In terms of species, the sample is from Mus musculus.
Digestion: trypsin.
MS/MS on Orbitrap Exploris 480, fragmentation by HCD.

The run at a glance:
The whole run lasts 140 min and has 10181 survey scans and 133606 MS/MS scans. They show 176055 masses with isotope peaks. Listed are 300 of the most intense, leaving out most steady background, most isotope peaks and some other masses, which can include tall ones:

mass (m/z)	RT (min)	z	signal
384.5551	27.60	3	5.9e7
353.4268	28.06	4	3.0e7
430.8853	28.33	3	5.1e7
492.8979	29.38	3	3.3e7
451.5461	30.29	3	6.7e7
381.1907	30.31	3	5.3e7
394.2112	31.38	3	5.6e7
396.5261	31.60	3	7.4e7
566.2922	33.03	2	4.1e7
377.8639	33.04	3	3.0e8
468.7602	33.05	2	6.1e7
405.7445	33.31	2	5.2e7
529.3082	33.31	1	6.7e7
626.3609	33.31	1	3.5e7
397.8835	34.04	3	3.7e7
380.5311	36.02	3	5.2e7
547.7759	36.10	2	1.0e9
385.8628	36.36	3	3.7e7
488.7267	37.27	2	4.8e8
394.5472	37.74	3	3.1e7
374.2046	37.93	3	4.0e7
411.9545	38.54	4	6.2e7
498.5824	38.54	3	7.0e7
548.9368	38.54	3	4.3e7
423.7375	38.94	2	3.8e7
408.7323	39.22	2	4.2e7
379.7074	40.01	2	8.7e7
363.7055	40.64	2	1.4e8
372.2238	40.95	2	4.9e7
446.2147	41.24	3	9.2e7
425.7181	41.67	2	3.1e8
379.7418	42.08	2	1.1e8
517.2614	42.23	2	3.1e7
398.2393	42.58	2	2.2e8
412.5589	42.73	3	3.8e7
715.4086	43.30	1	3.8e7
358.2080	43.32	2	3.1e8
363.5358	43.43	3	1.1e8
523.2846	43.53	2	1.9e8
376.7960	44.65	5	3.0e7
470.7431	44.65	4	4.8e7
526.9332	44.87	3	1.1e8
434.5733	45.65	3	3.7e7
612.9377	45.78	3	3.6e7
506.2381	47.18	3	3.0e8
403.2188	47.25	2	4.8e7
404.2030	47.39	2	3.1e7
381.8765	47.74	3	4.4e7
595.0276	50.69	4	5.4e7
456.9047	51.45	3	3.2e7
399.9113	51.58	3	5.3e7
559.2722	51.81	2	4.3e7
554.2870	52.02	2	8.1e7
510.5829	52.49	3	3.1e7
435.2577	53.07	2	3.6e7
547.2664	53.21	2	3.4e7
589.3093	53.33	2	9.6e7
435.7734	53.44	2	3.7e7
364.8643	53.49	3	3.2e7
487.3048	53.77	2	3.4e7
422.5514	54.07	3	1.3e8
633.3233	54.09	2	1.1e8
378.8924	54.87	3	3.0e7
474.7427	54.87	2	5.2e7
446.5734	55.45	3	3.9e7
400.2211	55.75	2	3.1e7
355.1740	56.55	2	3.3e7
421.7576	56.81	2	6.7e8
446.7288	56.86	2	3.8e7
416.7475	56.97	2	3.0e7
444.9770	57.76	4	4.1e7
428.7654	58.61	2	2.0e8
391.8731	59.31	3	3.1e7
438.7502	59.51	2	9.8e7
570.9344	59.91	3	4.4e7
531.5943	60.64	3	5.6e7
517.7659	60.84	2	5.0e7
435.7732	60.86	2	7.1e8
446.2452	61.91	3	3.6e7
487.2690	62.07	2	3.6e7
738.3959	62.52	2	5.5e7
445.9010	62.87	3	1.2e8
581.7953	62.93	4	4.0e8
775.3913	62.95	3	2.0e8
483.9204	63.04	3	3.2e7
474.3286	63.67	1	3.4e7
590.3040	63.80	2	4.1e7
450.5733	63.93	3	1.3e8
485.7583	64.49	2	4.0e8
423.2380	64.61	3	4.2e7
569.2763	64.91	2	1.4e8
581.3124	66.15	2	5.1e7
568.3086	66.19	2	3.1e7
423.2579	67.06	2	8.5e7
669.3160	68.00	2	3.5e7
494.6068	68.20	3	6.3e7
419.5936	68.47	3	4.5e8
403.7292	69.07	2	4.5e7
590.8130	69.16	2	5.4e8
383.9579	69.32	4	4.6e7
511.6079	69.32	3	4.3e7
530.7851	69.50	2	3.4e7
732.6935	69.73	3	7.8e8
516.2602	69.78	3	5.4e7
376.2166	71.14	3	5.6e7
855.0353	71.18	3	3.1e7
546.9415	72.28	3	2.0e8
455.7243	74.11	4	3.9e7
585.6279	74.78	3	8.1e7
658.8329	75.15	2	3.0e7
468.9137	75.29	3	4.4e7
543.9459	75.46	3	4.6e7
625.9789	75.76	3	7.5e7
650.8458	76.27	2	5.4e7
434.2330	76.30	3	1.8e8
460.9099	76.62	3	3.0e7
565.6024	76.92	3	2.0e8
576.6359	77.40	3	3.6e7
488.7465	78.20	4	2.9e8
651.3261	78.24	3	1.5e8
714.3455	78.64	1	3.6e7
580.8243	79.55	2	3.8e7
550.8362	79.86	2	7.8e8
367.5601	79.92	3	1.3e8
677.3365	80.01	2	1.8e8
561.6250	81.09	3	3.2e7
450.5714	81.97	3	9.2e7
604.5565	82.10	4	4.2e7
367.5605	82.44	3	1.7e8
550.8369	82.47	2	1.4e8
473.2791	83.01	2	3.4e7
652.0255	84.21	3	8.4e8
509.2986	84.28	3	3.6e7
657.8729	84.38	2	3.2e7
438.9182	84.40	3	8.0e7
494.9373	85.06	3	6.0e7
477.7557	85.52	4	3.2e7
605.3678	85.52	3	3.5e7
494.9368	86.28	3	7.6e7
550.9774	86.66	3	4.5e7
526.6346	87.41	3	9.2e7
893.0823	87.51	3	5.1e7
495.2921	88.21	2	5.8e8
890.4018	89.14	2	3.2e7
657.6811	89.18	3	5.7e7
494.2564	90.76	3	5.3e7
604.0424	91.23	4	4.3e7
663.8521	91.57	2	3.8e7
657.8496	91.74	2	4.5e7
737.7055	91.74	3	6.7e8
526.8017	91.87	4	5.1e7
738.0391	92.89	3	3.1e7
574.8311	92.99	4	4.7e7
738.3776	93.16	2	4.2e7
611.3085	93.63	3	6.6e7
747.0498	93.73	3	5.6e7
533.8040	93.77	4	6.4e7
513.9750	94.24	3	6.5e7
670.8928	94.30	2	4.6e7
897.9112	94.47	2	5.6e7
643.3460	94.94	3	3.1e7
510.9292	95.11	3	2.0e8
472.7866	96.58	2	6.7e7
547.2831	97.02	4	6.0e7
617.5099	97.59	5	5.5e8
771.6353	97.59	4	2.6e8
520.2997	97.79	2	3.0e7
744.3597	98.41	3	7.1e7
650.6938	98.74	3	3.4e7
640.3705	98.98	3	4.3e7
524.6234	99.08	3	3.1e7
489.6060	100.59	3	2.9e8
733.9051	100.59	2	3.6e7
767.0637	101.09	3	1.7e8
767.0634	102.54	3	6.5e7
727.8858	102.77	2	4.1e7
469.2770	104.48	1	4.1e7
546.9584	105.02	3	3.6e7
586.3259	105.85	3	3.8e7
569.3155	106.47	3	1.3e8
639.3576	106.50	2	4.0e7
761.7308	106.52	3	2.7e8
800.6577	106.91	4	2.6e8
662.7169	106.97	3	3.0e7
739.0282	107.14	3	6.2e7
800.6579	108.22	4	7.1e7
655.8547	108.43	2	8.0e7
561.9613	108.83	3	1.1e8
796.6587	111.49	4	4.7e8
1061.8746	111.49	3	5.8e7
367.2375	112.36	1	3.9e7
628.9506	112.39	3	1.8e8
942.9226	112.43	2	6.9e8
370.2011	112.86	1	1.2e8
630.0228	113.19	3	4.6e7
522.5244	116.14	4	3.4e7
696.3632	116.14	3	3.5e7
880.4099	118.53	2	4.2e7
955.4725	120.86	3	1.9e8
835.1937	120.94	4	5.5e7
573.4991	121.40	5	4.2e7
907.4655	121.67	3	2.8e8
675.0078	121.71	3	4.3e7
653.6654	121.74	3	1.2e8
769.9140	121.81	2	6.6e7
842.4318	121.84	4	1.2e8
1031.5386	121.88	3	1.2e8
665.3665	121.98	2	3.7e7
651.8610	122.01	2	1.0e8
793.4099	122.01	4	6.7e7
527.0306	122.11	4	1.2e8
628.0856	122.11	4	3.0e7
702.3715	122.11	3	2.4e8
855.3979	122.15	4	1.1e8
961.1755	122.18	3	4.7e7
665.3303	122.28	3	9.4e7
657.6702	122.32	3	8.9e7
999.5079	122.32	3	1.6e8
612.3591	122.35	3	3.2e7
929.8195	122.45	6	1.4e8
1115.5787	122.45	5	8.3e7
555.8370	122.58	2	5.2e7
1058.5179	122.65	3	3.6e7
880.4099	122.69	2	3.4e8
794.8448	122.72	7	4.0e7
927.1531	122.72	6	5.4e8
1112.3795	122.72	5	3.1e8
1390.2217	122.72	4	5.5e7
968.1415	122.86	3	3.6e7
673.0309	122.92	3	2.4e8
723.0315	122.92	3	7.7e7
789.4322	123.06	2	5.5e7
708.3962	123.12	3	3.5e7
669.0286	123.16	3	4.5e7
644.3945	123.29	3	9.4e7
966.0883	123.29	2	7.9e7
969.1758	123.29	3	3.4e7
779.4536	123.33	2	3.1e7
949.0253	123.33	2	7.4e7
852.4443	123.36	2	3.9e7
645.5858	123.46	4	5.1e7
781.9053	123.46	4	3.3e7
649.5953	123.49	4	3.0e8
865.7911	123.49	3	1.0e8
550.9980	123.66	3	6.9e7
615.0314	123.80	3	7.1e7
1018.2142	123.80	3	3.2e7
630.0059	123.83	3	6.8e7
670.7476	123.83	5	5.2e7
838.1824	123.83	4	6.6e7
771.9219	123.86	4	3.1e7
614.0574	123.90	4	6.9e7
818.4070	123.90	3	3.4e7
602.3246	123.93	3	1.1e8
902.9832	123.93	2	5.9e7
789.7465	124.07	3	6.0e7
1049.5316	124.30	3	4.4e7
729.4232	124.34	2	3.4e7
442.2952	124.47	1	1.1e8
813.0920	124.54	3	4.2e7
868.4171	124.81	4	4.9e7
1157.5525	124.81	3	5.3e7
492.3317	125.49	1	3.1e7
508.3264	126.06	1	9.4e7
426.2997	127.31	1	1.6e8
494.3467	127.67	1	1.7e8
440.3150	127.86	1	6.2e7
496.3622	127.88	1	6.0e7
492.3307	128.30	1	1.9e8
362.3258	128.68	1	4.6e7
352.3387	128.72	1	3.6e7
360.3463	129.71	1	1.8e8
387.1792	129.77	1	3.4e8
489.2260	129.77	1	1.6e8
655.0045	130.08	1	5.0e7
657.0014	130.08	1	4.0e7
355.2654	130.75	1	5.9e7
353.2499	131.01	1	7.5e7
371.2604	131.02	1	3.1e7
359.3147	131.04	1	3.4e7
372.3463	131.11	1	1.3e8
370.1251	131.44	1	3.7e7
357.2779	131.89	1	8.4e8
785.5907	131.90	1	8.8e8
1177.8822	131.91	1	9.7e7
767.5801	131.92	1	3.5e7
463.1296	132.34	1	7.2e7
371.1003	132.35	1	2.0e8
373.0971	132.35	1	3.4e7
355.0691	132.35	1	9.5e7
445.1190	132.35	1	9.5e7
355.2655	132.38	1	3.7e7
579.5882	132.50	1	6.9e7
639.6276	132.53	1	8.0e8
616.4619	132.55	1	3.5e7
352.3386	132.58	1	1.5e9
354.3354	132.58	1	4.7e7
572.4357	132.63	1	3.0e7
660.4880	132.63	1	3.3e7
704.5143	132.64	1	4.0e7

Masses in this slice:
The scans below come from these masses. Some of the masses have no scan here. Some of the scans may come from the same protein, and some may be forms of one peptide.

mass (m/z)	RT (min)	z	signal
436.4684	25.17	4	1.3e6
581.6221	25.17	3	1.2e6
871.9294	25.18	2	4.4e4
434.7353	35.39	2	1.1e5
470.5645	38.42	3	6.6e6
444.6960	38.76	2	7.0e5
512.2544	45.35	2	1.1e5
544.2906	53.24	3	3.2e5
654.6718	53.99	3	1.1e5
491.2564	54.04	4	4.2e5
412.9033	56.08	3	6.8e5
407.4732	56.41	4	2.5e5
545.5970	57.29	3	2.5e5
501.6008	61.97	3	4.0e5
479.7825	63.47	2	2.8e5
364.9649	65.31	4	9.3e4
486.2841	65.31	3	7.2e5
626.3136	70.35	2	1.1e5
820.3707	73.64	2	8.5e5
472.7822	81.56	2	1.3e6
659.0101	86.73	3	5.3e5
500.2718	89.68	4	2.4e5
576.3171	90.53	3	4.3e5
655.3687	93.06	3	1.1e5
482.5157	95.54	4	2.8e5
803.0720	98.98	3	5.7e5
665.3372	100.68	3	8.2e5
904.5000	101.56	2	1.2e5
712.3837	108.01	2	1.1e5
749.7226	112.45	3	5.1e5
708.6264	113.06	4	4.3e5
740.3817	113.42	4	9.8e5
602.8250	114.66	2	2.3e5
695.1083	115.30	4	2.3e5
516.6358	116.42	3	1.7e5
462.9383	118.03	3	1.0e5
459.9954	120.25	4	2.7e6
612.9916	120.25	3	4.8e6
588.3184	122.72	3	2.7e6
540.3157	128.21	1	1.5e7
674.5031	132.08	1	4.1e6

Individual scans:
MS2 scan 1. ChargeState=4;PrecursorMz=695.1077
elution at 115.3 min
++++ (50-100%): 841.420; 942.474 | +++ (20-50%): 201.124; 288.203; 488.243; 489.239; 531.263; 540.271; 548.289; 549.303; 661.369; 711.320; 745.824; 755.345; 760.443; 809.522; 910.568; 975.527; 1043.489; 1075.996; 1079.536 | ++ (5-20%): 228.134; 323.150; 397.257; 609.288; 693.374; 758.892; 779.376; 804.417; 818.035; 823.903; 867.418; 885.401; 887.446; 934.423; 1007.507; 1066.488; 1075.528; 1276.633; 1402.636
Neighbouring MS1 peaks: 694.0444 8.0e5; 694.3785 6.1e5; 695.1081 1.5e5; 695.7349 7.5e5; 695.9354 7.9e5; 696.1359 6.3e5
ID: MPWQNVEHVGDQSPYVTSVILHIK, probability 60%
Protein: Vacuolar protein sorting-associated protein 53 homolog (Vps53, Q8CCB4), if the peptide is right
Interpreted peaks:
397.257,y3+
711.320,b12++
745.824,b13-H2O++
809.522,y7+
885.401,b7+
910.568,y8+
934.423,b16++

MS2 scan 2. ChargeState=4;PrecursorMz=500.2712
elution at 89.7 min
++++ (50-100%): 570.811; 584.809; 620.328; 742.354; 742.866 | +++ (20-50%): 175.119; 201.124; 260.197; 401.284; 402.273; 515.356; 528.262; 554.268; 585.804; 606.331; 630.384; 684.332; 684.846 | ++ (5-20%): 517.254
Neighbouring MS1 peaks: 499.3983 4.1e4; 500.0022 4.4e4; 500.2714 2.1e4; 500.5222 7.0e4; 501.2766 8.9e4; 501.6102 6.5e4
ID: DRVQVERDGLAEDLAALK, probability 90%
Protein: Peripherin (Prph, P15331)
Interpreted peaks:
260.197,y2+
402.273,y4+
515.356,y5+
528.262,b9++
584.809,b10++
620.328,b11++
630.384,y6+
684.846,b12++
742.354,b13++

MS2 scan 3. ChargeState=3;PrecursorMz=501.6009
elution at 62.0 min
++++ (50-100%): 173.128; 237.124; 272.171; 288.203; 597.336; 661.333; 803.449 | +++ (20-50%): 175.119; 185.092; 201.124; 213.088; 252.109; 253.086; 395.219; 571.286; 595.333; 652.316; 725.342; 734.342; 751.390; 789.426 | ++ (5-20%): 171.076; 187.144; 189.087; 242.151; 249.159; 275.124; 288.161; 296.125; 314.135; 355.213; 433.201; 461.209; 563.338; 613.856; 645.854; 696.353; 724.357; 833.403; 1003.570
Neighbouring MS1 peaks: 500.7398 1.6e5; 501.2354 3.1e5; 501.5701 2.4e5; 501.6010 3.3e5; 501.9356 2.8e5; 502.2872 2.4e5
ID: DPTSVTLKPM(ox)EIR, probability 99%
Protein: Lysosomal alpha-mannosidase (Man2b1, O09159)
Interpreted peaks:
175.119,y1+
185.092,a2+
213.088,b2+
288.203,y2+
296.125,b3-H2O+
314.135,b3+
395.219,y6++
563.338,y10-CH4SO++
595.333,y10++
597.336,y5-CH4SO+
613.856,y11-CH4SO++
645.854,y11++
661.333,y5+
696.353,b7-H2O+
789.426,y6+
1003.570,y8+

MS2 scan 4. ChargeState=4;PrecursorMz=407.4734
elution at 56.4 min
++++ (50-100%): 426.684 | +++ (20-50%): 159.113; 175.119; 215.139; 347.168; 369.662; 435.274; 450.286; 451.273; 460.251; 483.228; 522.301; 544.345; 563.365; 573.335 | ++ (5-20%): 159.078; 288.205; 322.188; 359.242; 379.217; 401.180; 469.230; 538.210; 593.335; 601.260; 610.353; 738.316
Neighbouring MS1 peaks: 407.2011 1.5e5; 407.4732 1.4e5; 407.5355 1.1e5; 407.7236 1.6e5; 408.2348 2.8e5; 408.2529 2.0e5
ID: REDAEHNLVLFRK, probability 99%
Protein: Peripherin (Prph, P15331)
Interpreted peaks:
369.662,b6++
401.180,b3+
426.684,b7++
450.286,y3+
483.228,b8++
563.365,y4+
601.260,b5+
738.316,b6+

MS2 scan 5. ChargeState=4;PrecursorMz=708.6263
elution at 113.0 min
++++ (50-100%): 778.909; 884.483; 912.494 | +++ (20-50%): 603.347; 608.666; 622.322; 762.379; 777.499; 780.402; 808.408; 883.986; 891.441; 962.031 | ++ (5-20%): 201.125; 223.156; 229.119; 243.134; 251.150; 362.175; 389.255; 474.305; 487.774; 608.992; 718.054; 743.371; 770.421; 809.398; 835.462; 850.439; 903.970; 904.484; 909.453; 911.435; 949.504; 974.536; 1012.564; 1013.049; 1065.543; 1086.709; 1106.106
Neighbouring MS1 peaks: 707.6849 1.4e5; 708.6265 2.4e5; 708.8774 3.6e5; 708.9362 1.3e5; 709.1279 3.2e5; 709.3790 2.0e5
ID: HLELEWTVGPIPVRDDWGKEVISR, probability 99%
Protein: Lysosomal alpha-mannosidase (Man2b1, O09159)
Interpreted peaks:
201.125,internal TV
223.156,a2+
229.119,internal EV
243.134,internal LE
251.150,b2+
362.175,b3-H2O+
474.305,y4+
487.774,y8++
603.347,y5+
608.666,y16+++
622.322,b5+
778.909,y13++
780.402,y20+++
808.408,b6+
835.462,y14++
883.986,y15++
884.483,y15++ M+1
891.441,b7-H2O+
903.970,y16-NH3++
909.453,b7+
912.494,y16++
962.031,y17++
974.536,y8+
1012.564,y18++
1065.543,b9+

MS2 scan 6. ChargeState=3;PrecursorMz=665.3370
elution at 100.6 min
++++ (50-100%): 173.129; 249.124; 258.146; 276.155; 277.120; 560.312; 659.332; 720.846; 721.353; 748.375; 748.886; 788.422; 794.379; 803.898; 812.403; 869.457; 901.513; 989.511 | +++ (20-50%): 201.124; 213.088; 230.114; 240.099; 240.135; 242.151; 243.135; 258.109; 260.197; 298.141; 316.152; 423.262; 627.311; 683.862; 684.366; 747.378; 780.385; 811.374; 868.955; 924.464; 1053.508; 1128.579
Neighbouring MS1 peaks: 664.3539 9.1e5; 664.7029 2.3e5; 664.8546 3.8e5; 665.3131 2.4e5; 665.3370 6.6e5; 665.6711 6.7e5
ID: QELQELNDRFANFIEK, probability 90%
Protein: Peripherin (Prph, P15331)
Interpreted peaks:
230.114,a2+
240.099,b2-H2O+
242.151,internal LQ
243.135,internal EL
258.109,b2+
258.146,y2-H2O+
276.155,y2+
627.311,y10++
659.332,precursor-H2O+++
683.862,y11++
684.366,y11++ M+1
720.846,b12-H2O++
721.353,b12-NH3++
748.375,y12++
794.379,b13-H2O++
803.898,y13-NH3++
812.403,y13++
868.955,y14++
869.457,y14++ M+1
924.464,b15++

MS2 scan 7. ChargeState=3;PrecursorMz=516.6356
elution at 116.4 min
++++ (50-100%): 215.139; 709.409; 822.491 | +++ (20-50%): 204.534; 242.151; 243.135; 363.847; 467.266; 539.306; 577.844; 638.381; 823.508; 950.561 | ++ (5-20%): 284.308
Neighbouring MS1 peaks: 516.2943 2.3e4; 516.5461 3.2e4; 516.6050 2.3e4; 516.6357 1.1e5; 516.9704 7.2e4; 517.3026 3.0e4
ID: LEELIQLAVNHLR, probability 99%
Protein: Interferon-induced protein with tetratricopeptide repeats 2 (Ifit2, Q64112)
Interpreted peaks:
215.139,a2+
242.151,internal IQ
243.135,b2+
467.266,y8-NH3++
539.306,y4+
638.381,y5+
709.409,y6+
822.491,y7+
950.561,y8+

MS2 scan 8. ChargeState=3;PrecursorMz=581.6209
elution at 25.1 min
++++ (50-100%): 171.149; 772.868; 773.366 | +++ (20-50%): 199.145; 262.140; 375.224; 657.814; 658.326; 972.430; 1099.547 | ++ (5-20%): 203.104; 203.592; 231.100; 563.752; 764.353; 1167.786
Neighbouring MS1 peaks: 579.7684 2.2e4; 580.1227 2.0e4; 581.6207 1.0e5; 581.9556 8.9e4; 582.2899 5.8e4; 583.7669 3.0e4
ID: VVTESQKEQHSDLDK, probability 90%
Protein: Peripherin (Prph, P15331)
Interpreted peaks:
171.149,a2+
199.145,b2+
262.140,y2+
375.224,y3+
657.814,y11++
764.353,y13-NH3++
772.868,y13++
773.366,y13++ M+1
1099.547,y9+

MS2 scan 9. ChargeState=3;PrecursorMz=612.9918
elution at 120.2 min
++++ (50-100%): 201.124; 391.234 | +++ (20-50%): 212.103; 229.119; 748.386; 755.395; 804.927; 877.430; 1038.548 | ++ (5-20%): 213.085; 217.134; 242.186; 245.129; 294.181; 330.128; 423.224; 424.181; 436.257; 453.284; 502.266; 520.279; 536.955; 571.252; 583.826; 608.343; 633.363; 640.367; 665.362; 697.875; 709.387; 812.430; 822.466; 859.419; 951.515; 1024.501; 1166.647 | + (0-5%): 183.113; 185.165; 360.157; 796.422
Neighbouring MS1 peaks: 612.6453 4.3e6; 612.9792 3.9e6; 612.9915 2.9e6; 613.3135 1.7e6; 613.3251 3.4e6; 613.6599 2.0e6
ID: DLVDDLKSELTGKFEK, probability 99%
Protein: Annexin A5 (Anxa5, P48036)
Interpreted peaks:
201.124,a2+
229.119,b2+
330.128,internal VDD
423.224,y3+
536.955,y14+++
583.826,y10++
608.343,y5+
640.367,y11++
697.875,y12++
709.387,y6+
755.395,y13++
796.422,y14-NH3++
804.927,y14++
822.466,y7+
951.515,y8+
1038.548,y9+
1166.647,y10+
Looks chimeric with: KIPNPDFFEDLEPFK (3+), giving b2+ 242.186, y2+ 294.181, y3+ 391.234, b4+ 453.284, y4+ 520.279, y5+ 633.363, b6+ 665.362, y6+ 748.386, b7+ 812.430, y7+ 877.430, y8+ 1024.501

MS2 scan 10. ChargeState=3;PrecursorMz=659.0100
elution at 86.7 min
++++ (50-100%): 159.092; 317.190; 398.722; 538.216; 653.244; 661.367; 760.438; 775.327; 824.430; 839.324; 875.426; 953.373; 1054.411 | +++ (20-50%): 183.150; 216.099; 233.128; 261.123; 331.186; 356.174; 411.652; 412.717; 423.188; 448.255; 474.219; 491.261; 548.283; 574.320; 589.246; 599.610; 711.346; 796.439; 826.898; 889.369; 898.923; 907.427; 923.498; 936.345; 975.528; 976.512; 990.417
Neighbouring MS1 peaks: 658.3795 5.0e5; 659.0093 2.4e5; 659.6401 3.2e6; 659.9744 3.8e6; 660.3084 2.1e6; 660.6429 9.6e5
ID: LNGRPITEDEYLENALK, probability 60%
Protein: Guanylate-binding protein 3 (Gbp3, Q61107), if the peptide is right
Interpreted peaks:
317.190,b6-H2O++
574.320,y5+

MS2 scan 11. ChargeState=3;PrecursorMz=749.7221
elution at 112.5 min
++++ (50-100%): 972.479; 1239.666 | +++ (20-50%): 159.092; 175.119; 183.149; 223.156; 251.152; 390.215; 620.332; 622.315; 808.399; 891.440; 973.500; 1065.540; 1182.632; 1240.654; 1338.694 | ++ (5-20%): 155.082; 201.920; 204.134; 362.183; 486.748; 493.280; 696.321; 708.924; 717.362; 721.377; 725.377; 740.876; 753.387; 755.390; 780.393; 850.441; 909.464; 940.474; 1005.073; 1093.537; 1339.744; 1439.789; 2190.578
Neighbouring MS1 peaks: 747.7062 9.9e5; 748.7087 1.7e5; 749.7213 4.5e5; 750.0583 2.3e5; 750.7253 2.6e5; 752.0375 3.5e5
Against scan 5, the neutral mass is about 584.33 Da lighter. Shared peaks include scan 5's b2+, b5+, b6+, b7+ and b9+. Moved by the same mass, divided by the ion's charge: scan 5's y8+ to 390.215 (y3+ here), y13++ to 486.748 (y8++ here), y16++ to 620.332 (y11++ here).
ID: HLELEWTVGPIPVRDDWGK, probability 99%
Protein: Lysosomal alpha-mannosidase (Man2b1, O09159)
Interpreted peaks:
155.082,internal GP
159.092,W immonium
204.134,y2+
223.156,a2+
251.152,b2+
362.183,b3-H2O+
390.215,y3+
486.748,y8++
493.280,b4+
620.332,y11++
622.315,b5+
808.399,b6+
891.440,b7-H2O+
909.464,b7+
972.479,y8+
1065.540,b9+
1182.632,y10+
1239.666,y11+
1338.694,y12+
1439.789,y13+

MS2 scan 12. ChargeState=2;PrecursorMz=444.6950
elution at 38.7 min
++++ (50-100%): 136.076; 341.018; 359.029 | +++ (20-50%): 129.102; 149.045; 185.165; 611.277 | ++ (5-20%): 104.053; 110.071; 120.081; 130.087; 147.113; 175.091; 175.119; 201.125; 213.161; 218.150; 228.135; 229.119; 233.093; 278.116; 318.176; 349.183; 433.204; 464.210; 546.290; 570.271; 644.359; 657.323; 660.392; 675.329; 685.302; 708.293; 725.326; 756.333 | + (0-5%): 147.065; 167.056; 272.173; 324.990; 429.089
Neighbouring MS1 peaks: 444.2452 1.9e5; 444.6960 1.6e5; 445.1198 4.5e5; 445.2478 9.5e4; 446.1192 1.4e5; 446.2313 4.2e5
ID: YNFDSSR, probability 99%
Protein: C3a anaphylatoxin chemotactic receptor (C3ar1, O09047)
Interpreted peaks:
120.081,F immonium
136.076,Y immonium
175.119,y1+
278.116,b2+
349.183,y3+
464.210,y4+
611.277,y5+
708.293,y6-NH3+
725.326,y6+

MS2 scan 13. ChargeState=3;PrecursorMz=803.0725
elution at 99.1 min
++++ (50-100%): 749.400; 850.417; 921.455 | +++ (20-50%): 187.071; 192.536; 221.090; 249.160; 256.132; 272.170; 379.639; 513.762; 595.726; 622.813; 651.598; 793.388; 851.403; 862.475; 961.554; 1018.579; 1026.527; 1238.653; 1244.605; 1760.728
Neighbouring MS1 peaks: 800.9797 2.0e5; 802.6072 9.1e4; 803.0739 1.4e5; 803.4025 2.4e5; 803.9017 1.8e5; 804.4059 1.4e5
ID: QLRELEEQFALEAGGYQAGAAR, probability 60%
Protein: Peripherin (Prph, P15331), if the peptide is right
Interpreted peaks:
513.762,b8++
622.813,b10++
793.388,y8+
850.417,y9+
921.455,y10+
1026.527,b8+
1244.605,b10+

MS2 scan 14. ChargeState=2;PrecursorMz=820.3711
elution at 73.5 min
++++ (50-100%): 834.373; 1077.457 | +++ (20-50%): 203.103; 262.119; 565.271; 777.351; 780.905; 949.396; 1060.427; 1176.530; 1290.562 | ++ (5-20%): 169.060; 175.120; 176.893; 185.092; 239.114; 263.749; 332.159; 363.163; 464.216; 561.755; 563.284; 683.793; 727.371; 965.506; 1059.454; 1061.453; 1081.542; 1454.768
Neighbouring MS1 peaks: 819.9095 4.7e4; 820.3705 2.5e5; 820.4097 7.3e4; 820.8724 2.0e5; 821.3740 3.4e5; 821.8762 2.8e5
ID: TTFNVQDGPDFQDR, probability 99%
Protein: Thioredoxin, mitochondrial (Txn2, P97493)
Interpreted peaks:
175.120,y1+
185.092,b2-H2O+
203.103,b2+
262.119,internal FN
332.159,b3-H2O+
363.163,internal TFN
464.216,b4+
563.284,b5+
565.271,y4+
777.351,y6+
834.373,y7+
949.396,y8+
1059.454,y9-H2O+
1060.427,y9-NH3+
1077.457,y9+
1176.530,y10+
1290.562,y11+

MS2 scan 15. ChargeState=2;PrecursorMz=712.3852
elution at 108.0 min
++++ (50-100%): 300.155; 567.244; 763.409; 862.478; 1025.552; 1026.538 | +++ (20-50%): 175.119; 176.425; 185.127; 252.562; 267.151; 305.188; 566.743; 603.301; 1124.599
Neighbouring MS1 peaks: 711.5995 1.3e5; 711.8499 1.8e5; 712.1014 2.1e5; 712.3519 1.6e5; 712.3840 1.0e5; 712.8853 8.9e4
ID: LADVYVGVDVFAR, probability 99%
Protein: Cytosolic endo-beta-N-acetylglucosaminidase (Engase, Q8BX80)
Interpreted peaks:
175.119,y1+
185.127,b2+
300.155,b3+
763.409,y7+
862.478,y8+
1025.552,y9+
1124.599,y10+

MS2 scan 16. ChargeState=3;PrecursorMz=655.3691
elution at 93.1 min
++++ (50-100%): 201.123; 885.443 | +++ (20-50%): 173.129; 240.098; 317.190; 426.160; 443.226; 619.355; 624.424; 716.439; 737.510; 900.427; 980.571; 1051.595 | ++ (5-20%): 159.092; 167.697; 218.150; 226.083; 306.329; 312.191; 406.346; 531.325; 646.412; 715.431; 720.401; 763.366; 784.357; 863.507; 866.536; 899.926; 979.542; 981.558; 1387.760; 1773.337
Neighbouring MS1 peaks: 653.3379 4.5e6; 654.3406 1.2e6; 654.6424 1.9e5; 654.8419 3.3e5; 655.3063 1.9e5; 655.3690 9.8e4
ID: RLLLQIENVPENQLER, probability 90%
Protein: Guanylate-binding protein 3 (Gbp3, Q61107)
Interpreted peaks:
443.226,y7++
531.325,b9-H2O++
624.424,b5+
737.510,b6+
866.536,b7+
885.443,y7+
980.571,b8+

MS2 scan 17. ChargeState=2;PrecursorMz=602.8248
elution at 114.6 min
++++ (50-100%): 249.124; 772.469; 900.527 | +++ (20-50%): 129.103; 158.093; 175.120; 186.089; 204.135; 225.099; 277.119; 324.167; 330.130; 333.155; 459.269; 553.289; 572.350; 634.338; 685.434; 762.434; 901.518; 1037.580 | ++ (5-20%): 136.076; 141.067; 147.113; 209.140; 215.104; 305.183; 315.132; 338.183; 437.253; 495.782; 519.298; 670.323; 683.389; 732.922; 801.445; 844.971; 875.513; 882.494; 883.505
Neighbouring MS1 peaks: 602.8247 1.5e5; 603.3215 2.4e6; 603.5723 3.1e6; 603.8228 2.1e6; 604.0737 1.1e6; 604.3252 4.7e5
ID: VDDLKSELTGK, probability 99%
Protein: Annexin A5 (Anxa5, P48036)
Interpreted peaks:
129.103,y1-H2O+
147.113,y1+
204.135,y2+
215.104,b2+
305.183,y3+
330.130,b3+
495.782,y9++
553.289,y10++
634.338,y6+
762.434,y7+
875.513,y8+

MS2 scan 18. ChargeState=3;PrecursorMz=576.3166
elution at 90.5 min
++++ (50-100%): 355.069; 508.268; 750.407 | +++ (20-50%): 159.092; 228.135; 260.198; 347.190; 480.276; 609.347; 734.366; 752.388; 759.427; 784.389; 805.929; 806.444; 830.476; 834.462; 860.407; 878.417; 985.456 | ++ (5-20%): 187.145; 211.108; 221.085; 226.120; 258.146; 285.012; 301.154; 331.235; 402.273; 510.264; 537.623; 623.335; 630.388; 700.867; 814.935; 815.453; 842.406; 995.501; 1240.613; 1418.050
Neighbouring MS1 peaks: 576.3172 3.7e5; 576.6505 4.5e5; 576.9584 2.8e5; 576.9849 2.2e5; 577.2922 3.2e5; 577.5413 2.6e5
Against scan 2, this peptide measures about 271.13 Da lighter. Recurring here: scan 2's y2+, y4+ and y6+.
ID: VQVERDGLAEDLAALK, probability 99%
Protein: Peripherin (Prph, P15331)
Interpreted peaks:
211.108,b2-NH3+
228.135,b2+
260.198,y2+
331.235,y3+
402.273,y4+
630.388,y6+
700.867,y13++
734.366,b14++
750.407,y14++
759.427,y7+
784.389,b7+
805.929,y15-NH3++
830.476,y8+
Looks chimeric with: RFGFPEGSVELYAEK (3+), giving b4+ 508.268, y6+ 752.388, b8+ 878.417, y9+ 995.501

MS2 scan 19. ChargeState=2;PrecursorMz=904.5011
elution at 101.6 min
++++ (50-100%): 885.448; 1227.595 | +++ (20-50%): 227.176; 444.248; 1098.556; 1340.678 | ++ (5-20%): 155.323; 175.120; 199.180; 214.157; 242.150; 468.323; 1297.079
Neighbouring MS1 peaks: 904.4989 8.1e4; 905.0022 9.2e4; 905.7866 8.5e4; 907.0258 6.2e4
ID: LLLQIENVPENQLER, probability 90%
Protein: Guanylate-binding protein 3 (Gbp3, Q61107)
Interpreted peaks:
175.120,y1+
199.180,a2+
214.157,internal LQ-CO
227.176,b2+
242.150,internal LQ
468.323,b4+
885.448,y7+
1098.556,y9+
1227.595,y10+
1340.678,y11+

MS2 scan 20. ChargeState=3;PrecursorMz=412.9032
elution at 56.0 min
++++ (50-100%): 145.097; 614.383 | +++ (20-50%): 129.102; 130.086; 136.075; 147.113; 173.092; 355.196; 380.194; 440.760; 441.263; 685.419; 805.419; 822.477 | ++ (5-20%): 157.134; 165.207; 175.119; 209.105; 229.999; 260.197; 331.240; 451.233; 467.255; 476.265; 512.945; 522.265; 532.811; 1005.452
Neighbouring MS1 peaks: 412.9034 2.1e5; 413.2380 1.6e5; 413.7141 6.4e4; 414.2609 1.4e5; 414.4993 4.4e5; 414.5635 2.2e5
ID: TALEHAPSVALK, probability 99%
Protein: Nuclear factor of activated T-cells, cytoplasmic 1 (Nfatc1, O88942)
Interpreted peaks:
129.102,y1-H2O+
130.086,y1-NH3+
145.097,a2+
147.113,y1+
173.092,b2+
209.105,internal HA
260.197,y2+
331.240,y3+
355.196,internal APSV
380.194,internal LEH
451.233,internal ALEH
467.255,y9-H2O++
476.265,y9++
532.811,y10++
614.383,y6+
685.419,y7+
822.477,y8+

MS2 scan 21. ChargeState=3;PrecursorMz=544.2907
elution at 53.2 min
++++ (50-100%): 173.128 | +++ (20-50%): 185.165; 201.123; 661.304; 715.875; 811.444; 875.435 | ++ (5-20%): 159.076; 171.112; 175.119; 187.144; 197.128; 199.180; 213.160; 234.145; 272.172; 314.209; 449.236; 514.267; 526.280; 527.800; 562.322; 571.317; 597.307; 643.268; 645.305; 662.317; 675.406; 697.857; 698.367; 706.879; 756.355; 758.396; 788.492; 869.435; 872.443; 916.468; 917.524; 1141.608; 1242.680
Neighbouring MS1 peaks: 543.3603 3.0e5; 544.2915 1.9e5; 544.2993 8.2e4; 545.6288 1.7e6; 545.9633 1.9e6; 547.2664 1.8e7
ID: TVSTTSHEIILSNTK, probability 99%
Protein: Nuclear factor of activated T-cells, cytoplasmic 1 (Nfatc1, O88942)
Interpreted peaks:
173.128,a2+
201.123,b2+
314.209,internal ILS
449.236,y4+
526.280,b10-H2O++
527.800,y9++
562.322,y5+
571.317,y10++
675.406,y6+
706.879,y13-H2O++
715.875,y13++
788.492,y7+
917.524,y8+
1242.680,y11+

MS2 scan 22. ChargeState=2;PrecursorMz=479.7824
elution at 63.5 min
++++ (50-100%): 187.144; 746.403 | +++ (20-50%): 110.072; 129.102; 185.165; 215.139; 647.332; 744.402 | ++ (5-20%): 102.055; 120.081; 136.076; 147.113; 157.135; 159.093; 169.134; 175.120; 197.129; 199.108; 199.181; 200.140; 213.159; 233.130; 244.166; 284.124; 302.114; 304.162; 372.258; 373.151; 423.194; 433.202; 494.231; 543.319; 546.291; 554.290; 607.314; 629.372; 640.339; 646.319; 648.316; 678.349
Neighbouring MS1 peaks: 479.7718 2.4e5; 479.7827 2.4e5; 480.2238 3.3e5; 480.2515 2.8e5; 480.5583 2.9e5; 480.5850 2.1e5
ID: LVVTIEER, probability 99%
Protein: Guanylate-binding protein 3 (Gbp3, Q61107)
Interpreted peaks:
102.055,E immonium
175.120,y1+
185.165,a2+
213.159,b2+
304.162,y2+
433.202,y3+
546.291,y4+
647.332,y5+
746.403,y6+

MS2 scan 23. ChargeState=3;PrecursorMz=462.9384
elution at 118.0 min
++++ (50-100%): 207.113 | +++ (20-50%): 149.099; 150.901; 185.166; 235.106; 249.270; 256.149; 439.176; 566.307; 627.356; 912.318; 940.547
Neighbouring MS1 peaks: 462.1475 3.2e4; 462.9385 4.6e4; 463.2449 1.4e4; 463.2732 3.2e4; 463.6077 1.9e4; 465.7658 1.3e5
ID: SFLVTVIHTLEK, probability 90%
Protein: Plexin-C1 (Plxnc1, Q9QZC2)
Interpreted peaks:
207.113,a2+
235.106,b2+
627.356,y5+
940.547,y8+

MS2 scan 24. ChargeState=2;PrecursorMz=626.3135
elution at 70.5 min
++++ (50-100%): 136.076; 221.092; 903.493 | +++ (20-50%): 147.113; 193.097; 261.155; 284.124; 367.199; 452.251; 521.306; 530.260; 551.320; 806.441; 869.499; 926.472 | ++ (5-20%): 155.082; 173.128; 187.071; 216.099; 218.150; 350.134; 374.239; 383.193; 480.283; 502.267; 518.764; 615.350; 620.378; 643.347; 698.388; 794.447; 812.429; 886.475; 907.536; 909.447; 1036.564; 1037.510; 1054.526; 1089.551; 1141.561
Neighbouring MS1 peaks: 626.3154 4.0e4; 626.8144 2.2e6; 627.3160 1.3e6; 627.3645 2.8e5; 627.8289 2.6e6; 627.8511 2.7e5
ID: QSTDSYPVIGGK, probability 90%
Protein: Nuclear factor of activated T-cells, cytoplasmic 1 (Nfatc1, O88942)
Interpreted peaks:
136.076,Y immonium
147.113,y1+
216.099,b2+
261.155,y3+
374.239,y4+
518.764,y10++

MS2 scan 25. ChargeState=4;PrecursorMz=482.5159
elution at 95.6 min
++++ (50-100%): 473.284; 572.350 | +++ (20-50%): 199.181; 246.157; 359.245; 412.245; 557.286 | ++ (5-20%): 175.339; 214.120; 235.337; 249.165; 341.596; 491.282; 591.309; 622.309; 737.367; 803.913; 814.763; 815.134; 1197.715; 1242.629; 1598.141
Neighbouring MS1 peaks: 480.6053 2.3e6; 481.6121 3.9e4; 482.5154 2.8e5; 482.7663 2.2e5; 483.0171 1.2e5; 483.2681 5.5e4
ID: IKHSGNITFDEIVNIAR, probability 90%
Protein: Large ribosomal subunit protein uL11 (Rpl12, P35979)
Interpreted peaks:
214.120,internal VN
246.157,y2+
359.245,y3+
473.284,y4+
557.286,b10++
572.350,y5+
1242.629,b11+

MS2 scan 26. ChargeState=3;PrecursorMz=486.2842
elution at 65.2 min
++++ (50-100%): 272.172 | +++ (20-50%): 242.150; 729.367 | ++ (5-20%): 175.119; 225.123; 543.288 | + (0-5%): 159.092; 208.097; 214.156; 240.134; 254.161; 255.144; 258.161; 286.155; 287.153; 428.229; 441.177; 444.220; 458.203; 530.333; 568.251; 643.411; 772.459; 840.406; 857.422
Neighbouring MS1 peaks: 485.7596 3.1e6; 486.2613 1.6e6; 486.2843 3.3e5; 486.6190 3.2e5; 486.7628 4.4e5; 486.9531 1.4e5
ID: KEVAEKELELLR, probability 90%
Protein: Guanylate-binding protein 3 (Gbp3, Q61107)
Interpreted peaks:
175.119,y1+
240.134,b2-H2O+
530.333,y4+
643.411,y5+
772.459,y6+
Looks chimeric with: IQWVGDPR (2+), giving b2+ 242.150, y2+ 272.172, b3+ 428.229, y4+ 444.220, y5+ 543.288, y6+ 729.367, y7+ 857.422

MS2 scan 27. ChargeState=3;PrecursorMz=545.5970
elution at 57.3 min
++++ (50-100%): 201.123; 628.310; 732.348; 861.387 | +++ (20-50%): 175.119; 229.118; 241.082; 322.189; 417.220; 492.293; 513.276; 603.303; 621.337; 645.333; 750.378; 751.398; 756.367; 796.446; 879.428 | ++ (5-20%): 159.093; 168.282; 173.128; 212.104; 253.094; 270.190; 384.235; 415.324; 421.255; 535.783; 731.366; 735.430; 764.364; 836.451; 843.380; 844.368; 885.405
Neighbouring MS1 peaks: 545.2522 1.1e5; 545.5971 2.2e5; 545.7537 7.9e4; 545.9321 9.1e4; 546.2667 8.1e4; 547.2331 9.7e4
ID: RINEDQEEEAVFR, probability 99%
Protein: Cytosolic endo-beta-N-acetylglucosaminidase (Engase, Q8BX80)
Interpreted peaks:
175.119,y1+
270.190,b2+
322.189,y2+
384.235,b3+
421.255,y3+
492.293,y4+
513.276,b4+
621.337,y5+
628.310,b5+
750.378,y6+
756.367,b6+
879.428,y7+
885.405,b7+

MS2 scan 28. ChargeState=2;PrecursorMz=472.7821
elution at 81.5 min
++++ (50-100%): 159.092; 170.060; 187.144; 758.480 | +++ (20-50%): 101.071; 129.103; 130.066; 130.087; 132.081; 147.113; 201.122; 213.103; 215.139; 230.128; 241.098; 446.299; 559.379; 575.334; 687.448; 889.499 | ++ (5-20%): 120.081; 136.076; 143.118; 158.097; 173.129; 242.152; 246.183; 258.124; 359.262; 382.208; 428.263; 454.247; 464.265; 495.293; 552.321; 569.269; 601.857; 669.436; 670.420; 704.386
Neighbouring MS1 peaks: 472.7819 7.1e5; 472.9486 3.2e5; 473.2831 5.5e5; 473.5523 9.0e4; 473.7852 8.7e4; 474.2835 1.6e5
ID: WAQISLVK, probability 99%
Protein: Lysosomal alpha-mannosidase (Man2b1, O09159)
Interpreted peaks:
101.071,Q immonium
129.103,y1-H2O+
130.087,y1-NH3+
147.113,y1+
159.092,W immonium
173.129,internal IS-CO
201.122,internal IS
215.139,y4-NH3++
230.128,a2+
242.152,internal QI
246.183,y2+
258.124,b2+
359.262,y3+
446.299,y4+
464.265,precursor-NH3++
559.379,y5+
569.269,b5-NH3+
669.436,y6-H2O+
670.420,y6-NH3+
687.448,y6+
758.480,y7+

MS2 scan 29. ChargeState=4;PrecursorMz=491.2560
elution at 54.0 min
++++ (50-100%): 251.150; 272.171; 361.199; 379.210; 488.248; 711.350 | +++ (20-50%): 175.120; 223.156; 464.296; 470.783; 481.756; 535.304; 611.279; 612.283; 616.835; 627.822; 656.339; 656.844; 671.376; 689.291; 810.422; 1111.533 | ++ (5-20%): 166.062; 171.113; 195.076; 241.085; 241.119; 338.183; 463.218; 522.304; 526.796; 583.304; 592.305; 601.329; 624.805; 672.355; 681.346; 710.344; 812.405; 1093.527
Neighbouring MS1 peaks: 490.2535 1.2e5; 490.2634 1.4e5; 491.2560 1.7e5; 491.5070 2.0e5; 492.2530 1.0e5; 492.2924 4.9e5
ID: IHSLAEGAERPAEISEPR, probability 99%
Protein: Large ribosomal subunit protein uL4m (Mrpl4, Q9DCU6)
Interpreted peaks:
175.120,y1+
223.156,a2+
251.150,b2+
272.171,y2+
338.183,b3+
488.248,y4+
522.304,b5+
583.304,y10-H2O++
592.305,y10++
601.329,y5+
627.822,y11++
656.339,y12++
656.844,y12++ M+1
681.346,b13++

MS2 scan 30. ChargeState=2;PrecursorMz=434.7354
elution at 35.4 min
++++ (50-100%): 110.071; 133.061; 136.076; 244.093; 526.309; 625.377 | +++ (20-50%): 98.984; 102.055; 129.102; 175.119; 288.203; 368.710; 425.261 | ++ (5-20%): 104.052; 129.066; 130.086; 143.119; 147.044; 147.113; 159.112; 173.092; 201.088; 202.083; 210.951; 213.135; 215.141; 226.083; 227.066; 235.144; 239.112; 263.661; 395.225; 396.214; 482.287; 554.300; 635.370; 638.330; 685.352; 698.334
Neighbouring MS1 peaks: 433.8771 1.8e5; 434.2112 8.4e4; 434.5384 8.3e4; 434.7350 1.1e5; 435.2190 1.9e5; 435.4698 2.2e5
ID: NEISHLR, probability 95%
Protein: Guanylate-binding protein 3 (Gbp3, Q61107)
Interpreted peaks:
102.055,E immonium
110.071,H immonium
175.119,y1+
226.083,b2-H2O+
227.066,b2-NH3+
244.093,b2+
288.203,y2+
368.710,y6-H2O++
425.261,y3+
625.377,y5+

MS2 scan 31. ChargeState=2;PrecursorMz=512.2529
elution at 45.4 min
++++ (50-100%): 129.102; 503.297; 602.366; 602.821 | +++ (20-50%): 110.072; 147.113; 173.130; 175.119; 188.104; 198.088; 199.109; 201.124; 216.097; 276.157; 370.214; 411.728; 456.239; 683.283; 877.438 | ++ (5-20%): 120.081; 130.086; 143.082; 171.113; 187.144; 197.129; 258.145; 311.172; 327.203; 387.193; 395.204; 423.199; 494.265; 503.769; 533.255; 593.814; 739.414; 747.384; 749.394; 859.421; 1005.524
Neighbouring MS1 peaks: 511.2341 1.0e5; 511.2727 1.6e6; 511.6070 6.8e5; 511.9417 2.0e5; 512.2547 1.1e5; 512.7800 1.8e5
ID: QLVDYEEK, probability 99%
Protein: Vacuolar protein sorting-associated protein 53 homolog (Vps53, Q8CCB4)
Interpreted peaks:
129.102,y1-H2O+
130.086,y1-NH3+
147.113,y1+
258.145,y2-H2O+
276.157,y2+
387.193,y3-H2O+
456.239,b4+
683.283,y5+
877.438,y7-H2O+

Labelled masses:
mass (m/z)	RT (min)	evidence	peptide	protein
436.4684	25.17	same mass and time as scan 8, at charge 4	VVTESQKEQHSDLDK	Prph
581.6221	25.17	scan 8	VVTESQKEQHSDLDK	Prph
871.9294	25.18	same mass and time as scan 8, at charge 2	VVTESQKEQHSDLDK	Prph
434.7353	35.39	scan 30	NEISHLR	Gbp3
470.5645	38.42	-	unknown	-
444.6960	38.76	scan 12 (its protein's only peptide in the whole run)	YNFDSSR	C3ar1 (rests on one peptide)
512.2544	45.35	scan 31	QLVDYEEK	Vps53
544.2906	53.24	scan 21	TVSTTSHEIILSNTK	Nfatc1
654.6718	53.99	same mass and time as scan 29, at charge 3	IHSLAEGAERPAEISEPR	Mrpl4
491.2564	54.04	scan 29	IHSLAEGAERPAEISEPR	Mrpl4
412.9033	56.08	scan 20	TALEHAPSVALK	Nfatc1
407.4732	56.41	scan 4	REDAEHNLVLFRK	Prph
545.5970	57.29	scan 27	RINEDQEEEAVFR	Engase
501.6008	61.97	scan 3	DPTSVTLKPM(ox)EIR	Man2b1
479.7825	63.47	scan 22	LVVTIEER	Gbp3
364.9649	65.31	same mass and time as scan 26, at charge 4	KEVAEKELELLR	Gbp3
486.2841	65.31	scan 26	KEVAEKELELLR	Gbp3
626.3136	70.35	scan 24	QSTDSYPVIGGK	Nfatc1
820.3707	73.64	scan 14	TTFNVQDGPDFQDR	Txn2
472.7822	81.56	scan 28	WAQISLVK	Man2b1
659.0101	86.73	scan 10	LNGRPITEDEYLENALK (uncertain)	Gbp3, if the peptide is right
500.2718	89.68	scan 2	DRVQVERDGLAEDLAALK	Prph
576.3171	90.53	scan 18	VQVERDGLAEDLAALK	Prph
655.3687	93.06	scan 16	RLLLQIENVPENQLER	Gbp3
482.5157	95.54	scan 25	IKHSGNITFDEIVNIAR	Rpl12
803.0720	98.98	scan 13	QLRELEEQFALEAGGYQAGAAR (uncertain)	Prph, if the peptide is right
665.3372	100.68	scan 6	QELQELNDRFANFIEK	Prph
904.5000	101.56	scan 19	LLLQIENVPENQLER	Gbp3
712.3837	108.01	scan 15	LADVYVGVDVFAR	Engase
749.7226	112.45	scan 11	HLELEWTVGPIPVRDDWGK	Man2b1
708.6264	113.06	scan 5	HLELEWTVGPIPVRDDWGKEVISR	Man2b1
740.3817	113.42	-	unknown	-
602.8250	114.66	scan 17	VDDLKSELTGK	Anxa5
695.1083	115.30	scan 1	MPWQNVEHVGDQSPYVTSVILHIK (uncertain)	Vps53, if the peptide is right
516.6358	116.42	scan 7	LEELIQLAVNHLR	Ifit2
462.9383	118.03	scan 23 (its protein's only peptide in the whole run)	SFLVTVIHTLEK	Plxnc1 (rests on one peptide)
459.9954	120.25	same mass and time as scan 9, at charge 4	DLVDDLKSELTGKFEK	Anxa5
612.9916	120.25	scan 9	DLVDDLKSELTGKFEK	Anxa5
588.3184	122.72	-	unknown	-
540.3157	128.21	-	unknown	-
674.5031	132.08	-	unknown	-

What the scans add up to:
- Scans 2, 4, 6, 8 and 18: 5 peptides of Peripherin (Prph, P15331). These scans cover residues 103-118, 167-184, 194-206 and 455-469 of its 475 residues. Scan 13 may belong here too.
- Scans 3, 5, 11 and 28: 4 peptides of Lysosomal alpha-mannosidase (Man2b1, O09159). These scans cover residues 676-683, 710-733 and 987-999 of its 1013 residues.
- Scans 9 and 17: 2 peptides of Annexin A5 (Anxa5, P48036). These scans cover residues 62-77 of its 319 residues.
- Scans 15 and 27: 2 peptides of Cytosolic endo-beta-N-acetylglucosaminidase (Engase, Q8BX80). These scans cover residues 40-52 and 314-326 of its 734 residues.
- Scans 16, 19, 22, 26 and 30: 5 peptides of Guanylate-binding protein 3 (Gbp3, Q61107). These scans cover residues 238-253, 377-384, 489-500 and 567-573 of its 620 residues. Scan 10 may belong here too.
- Scans 20, 21 and 24: 3 peptides of Nuclear factor of activated T-cells, cytoplasmic 1 (Nfatc1, O88942). These scans cover residues 340-351, 502-516 and 602-613 of its 717 residues.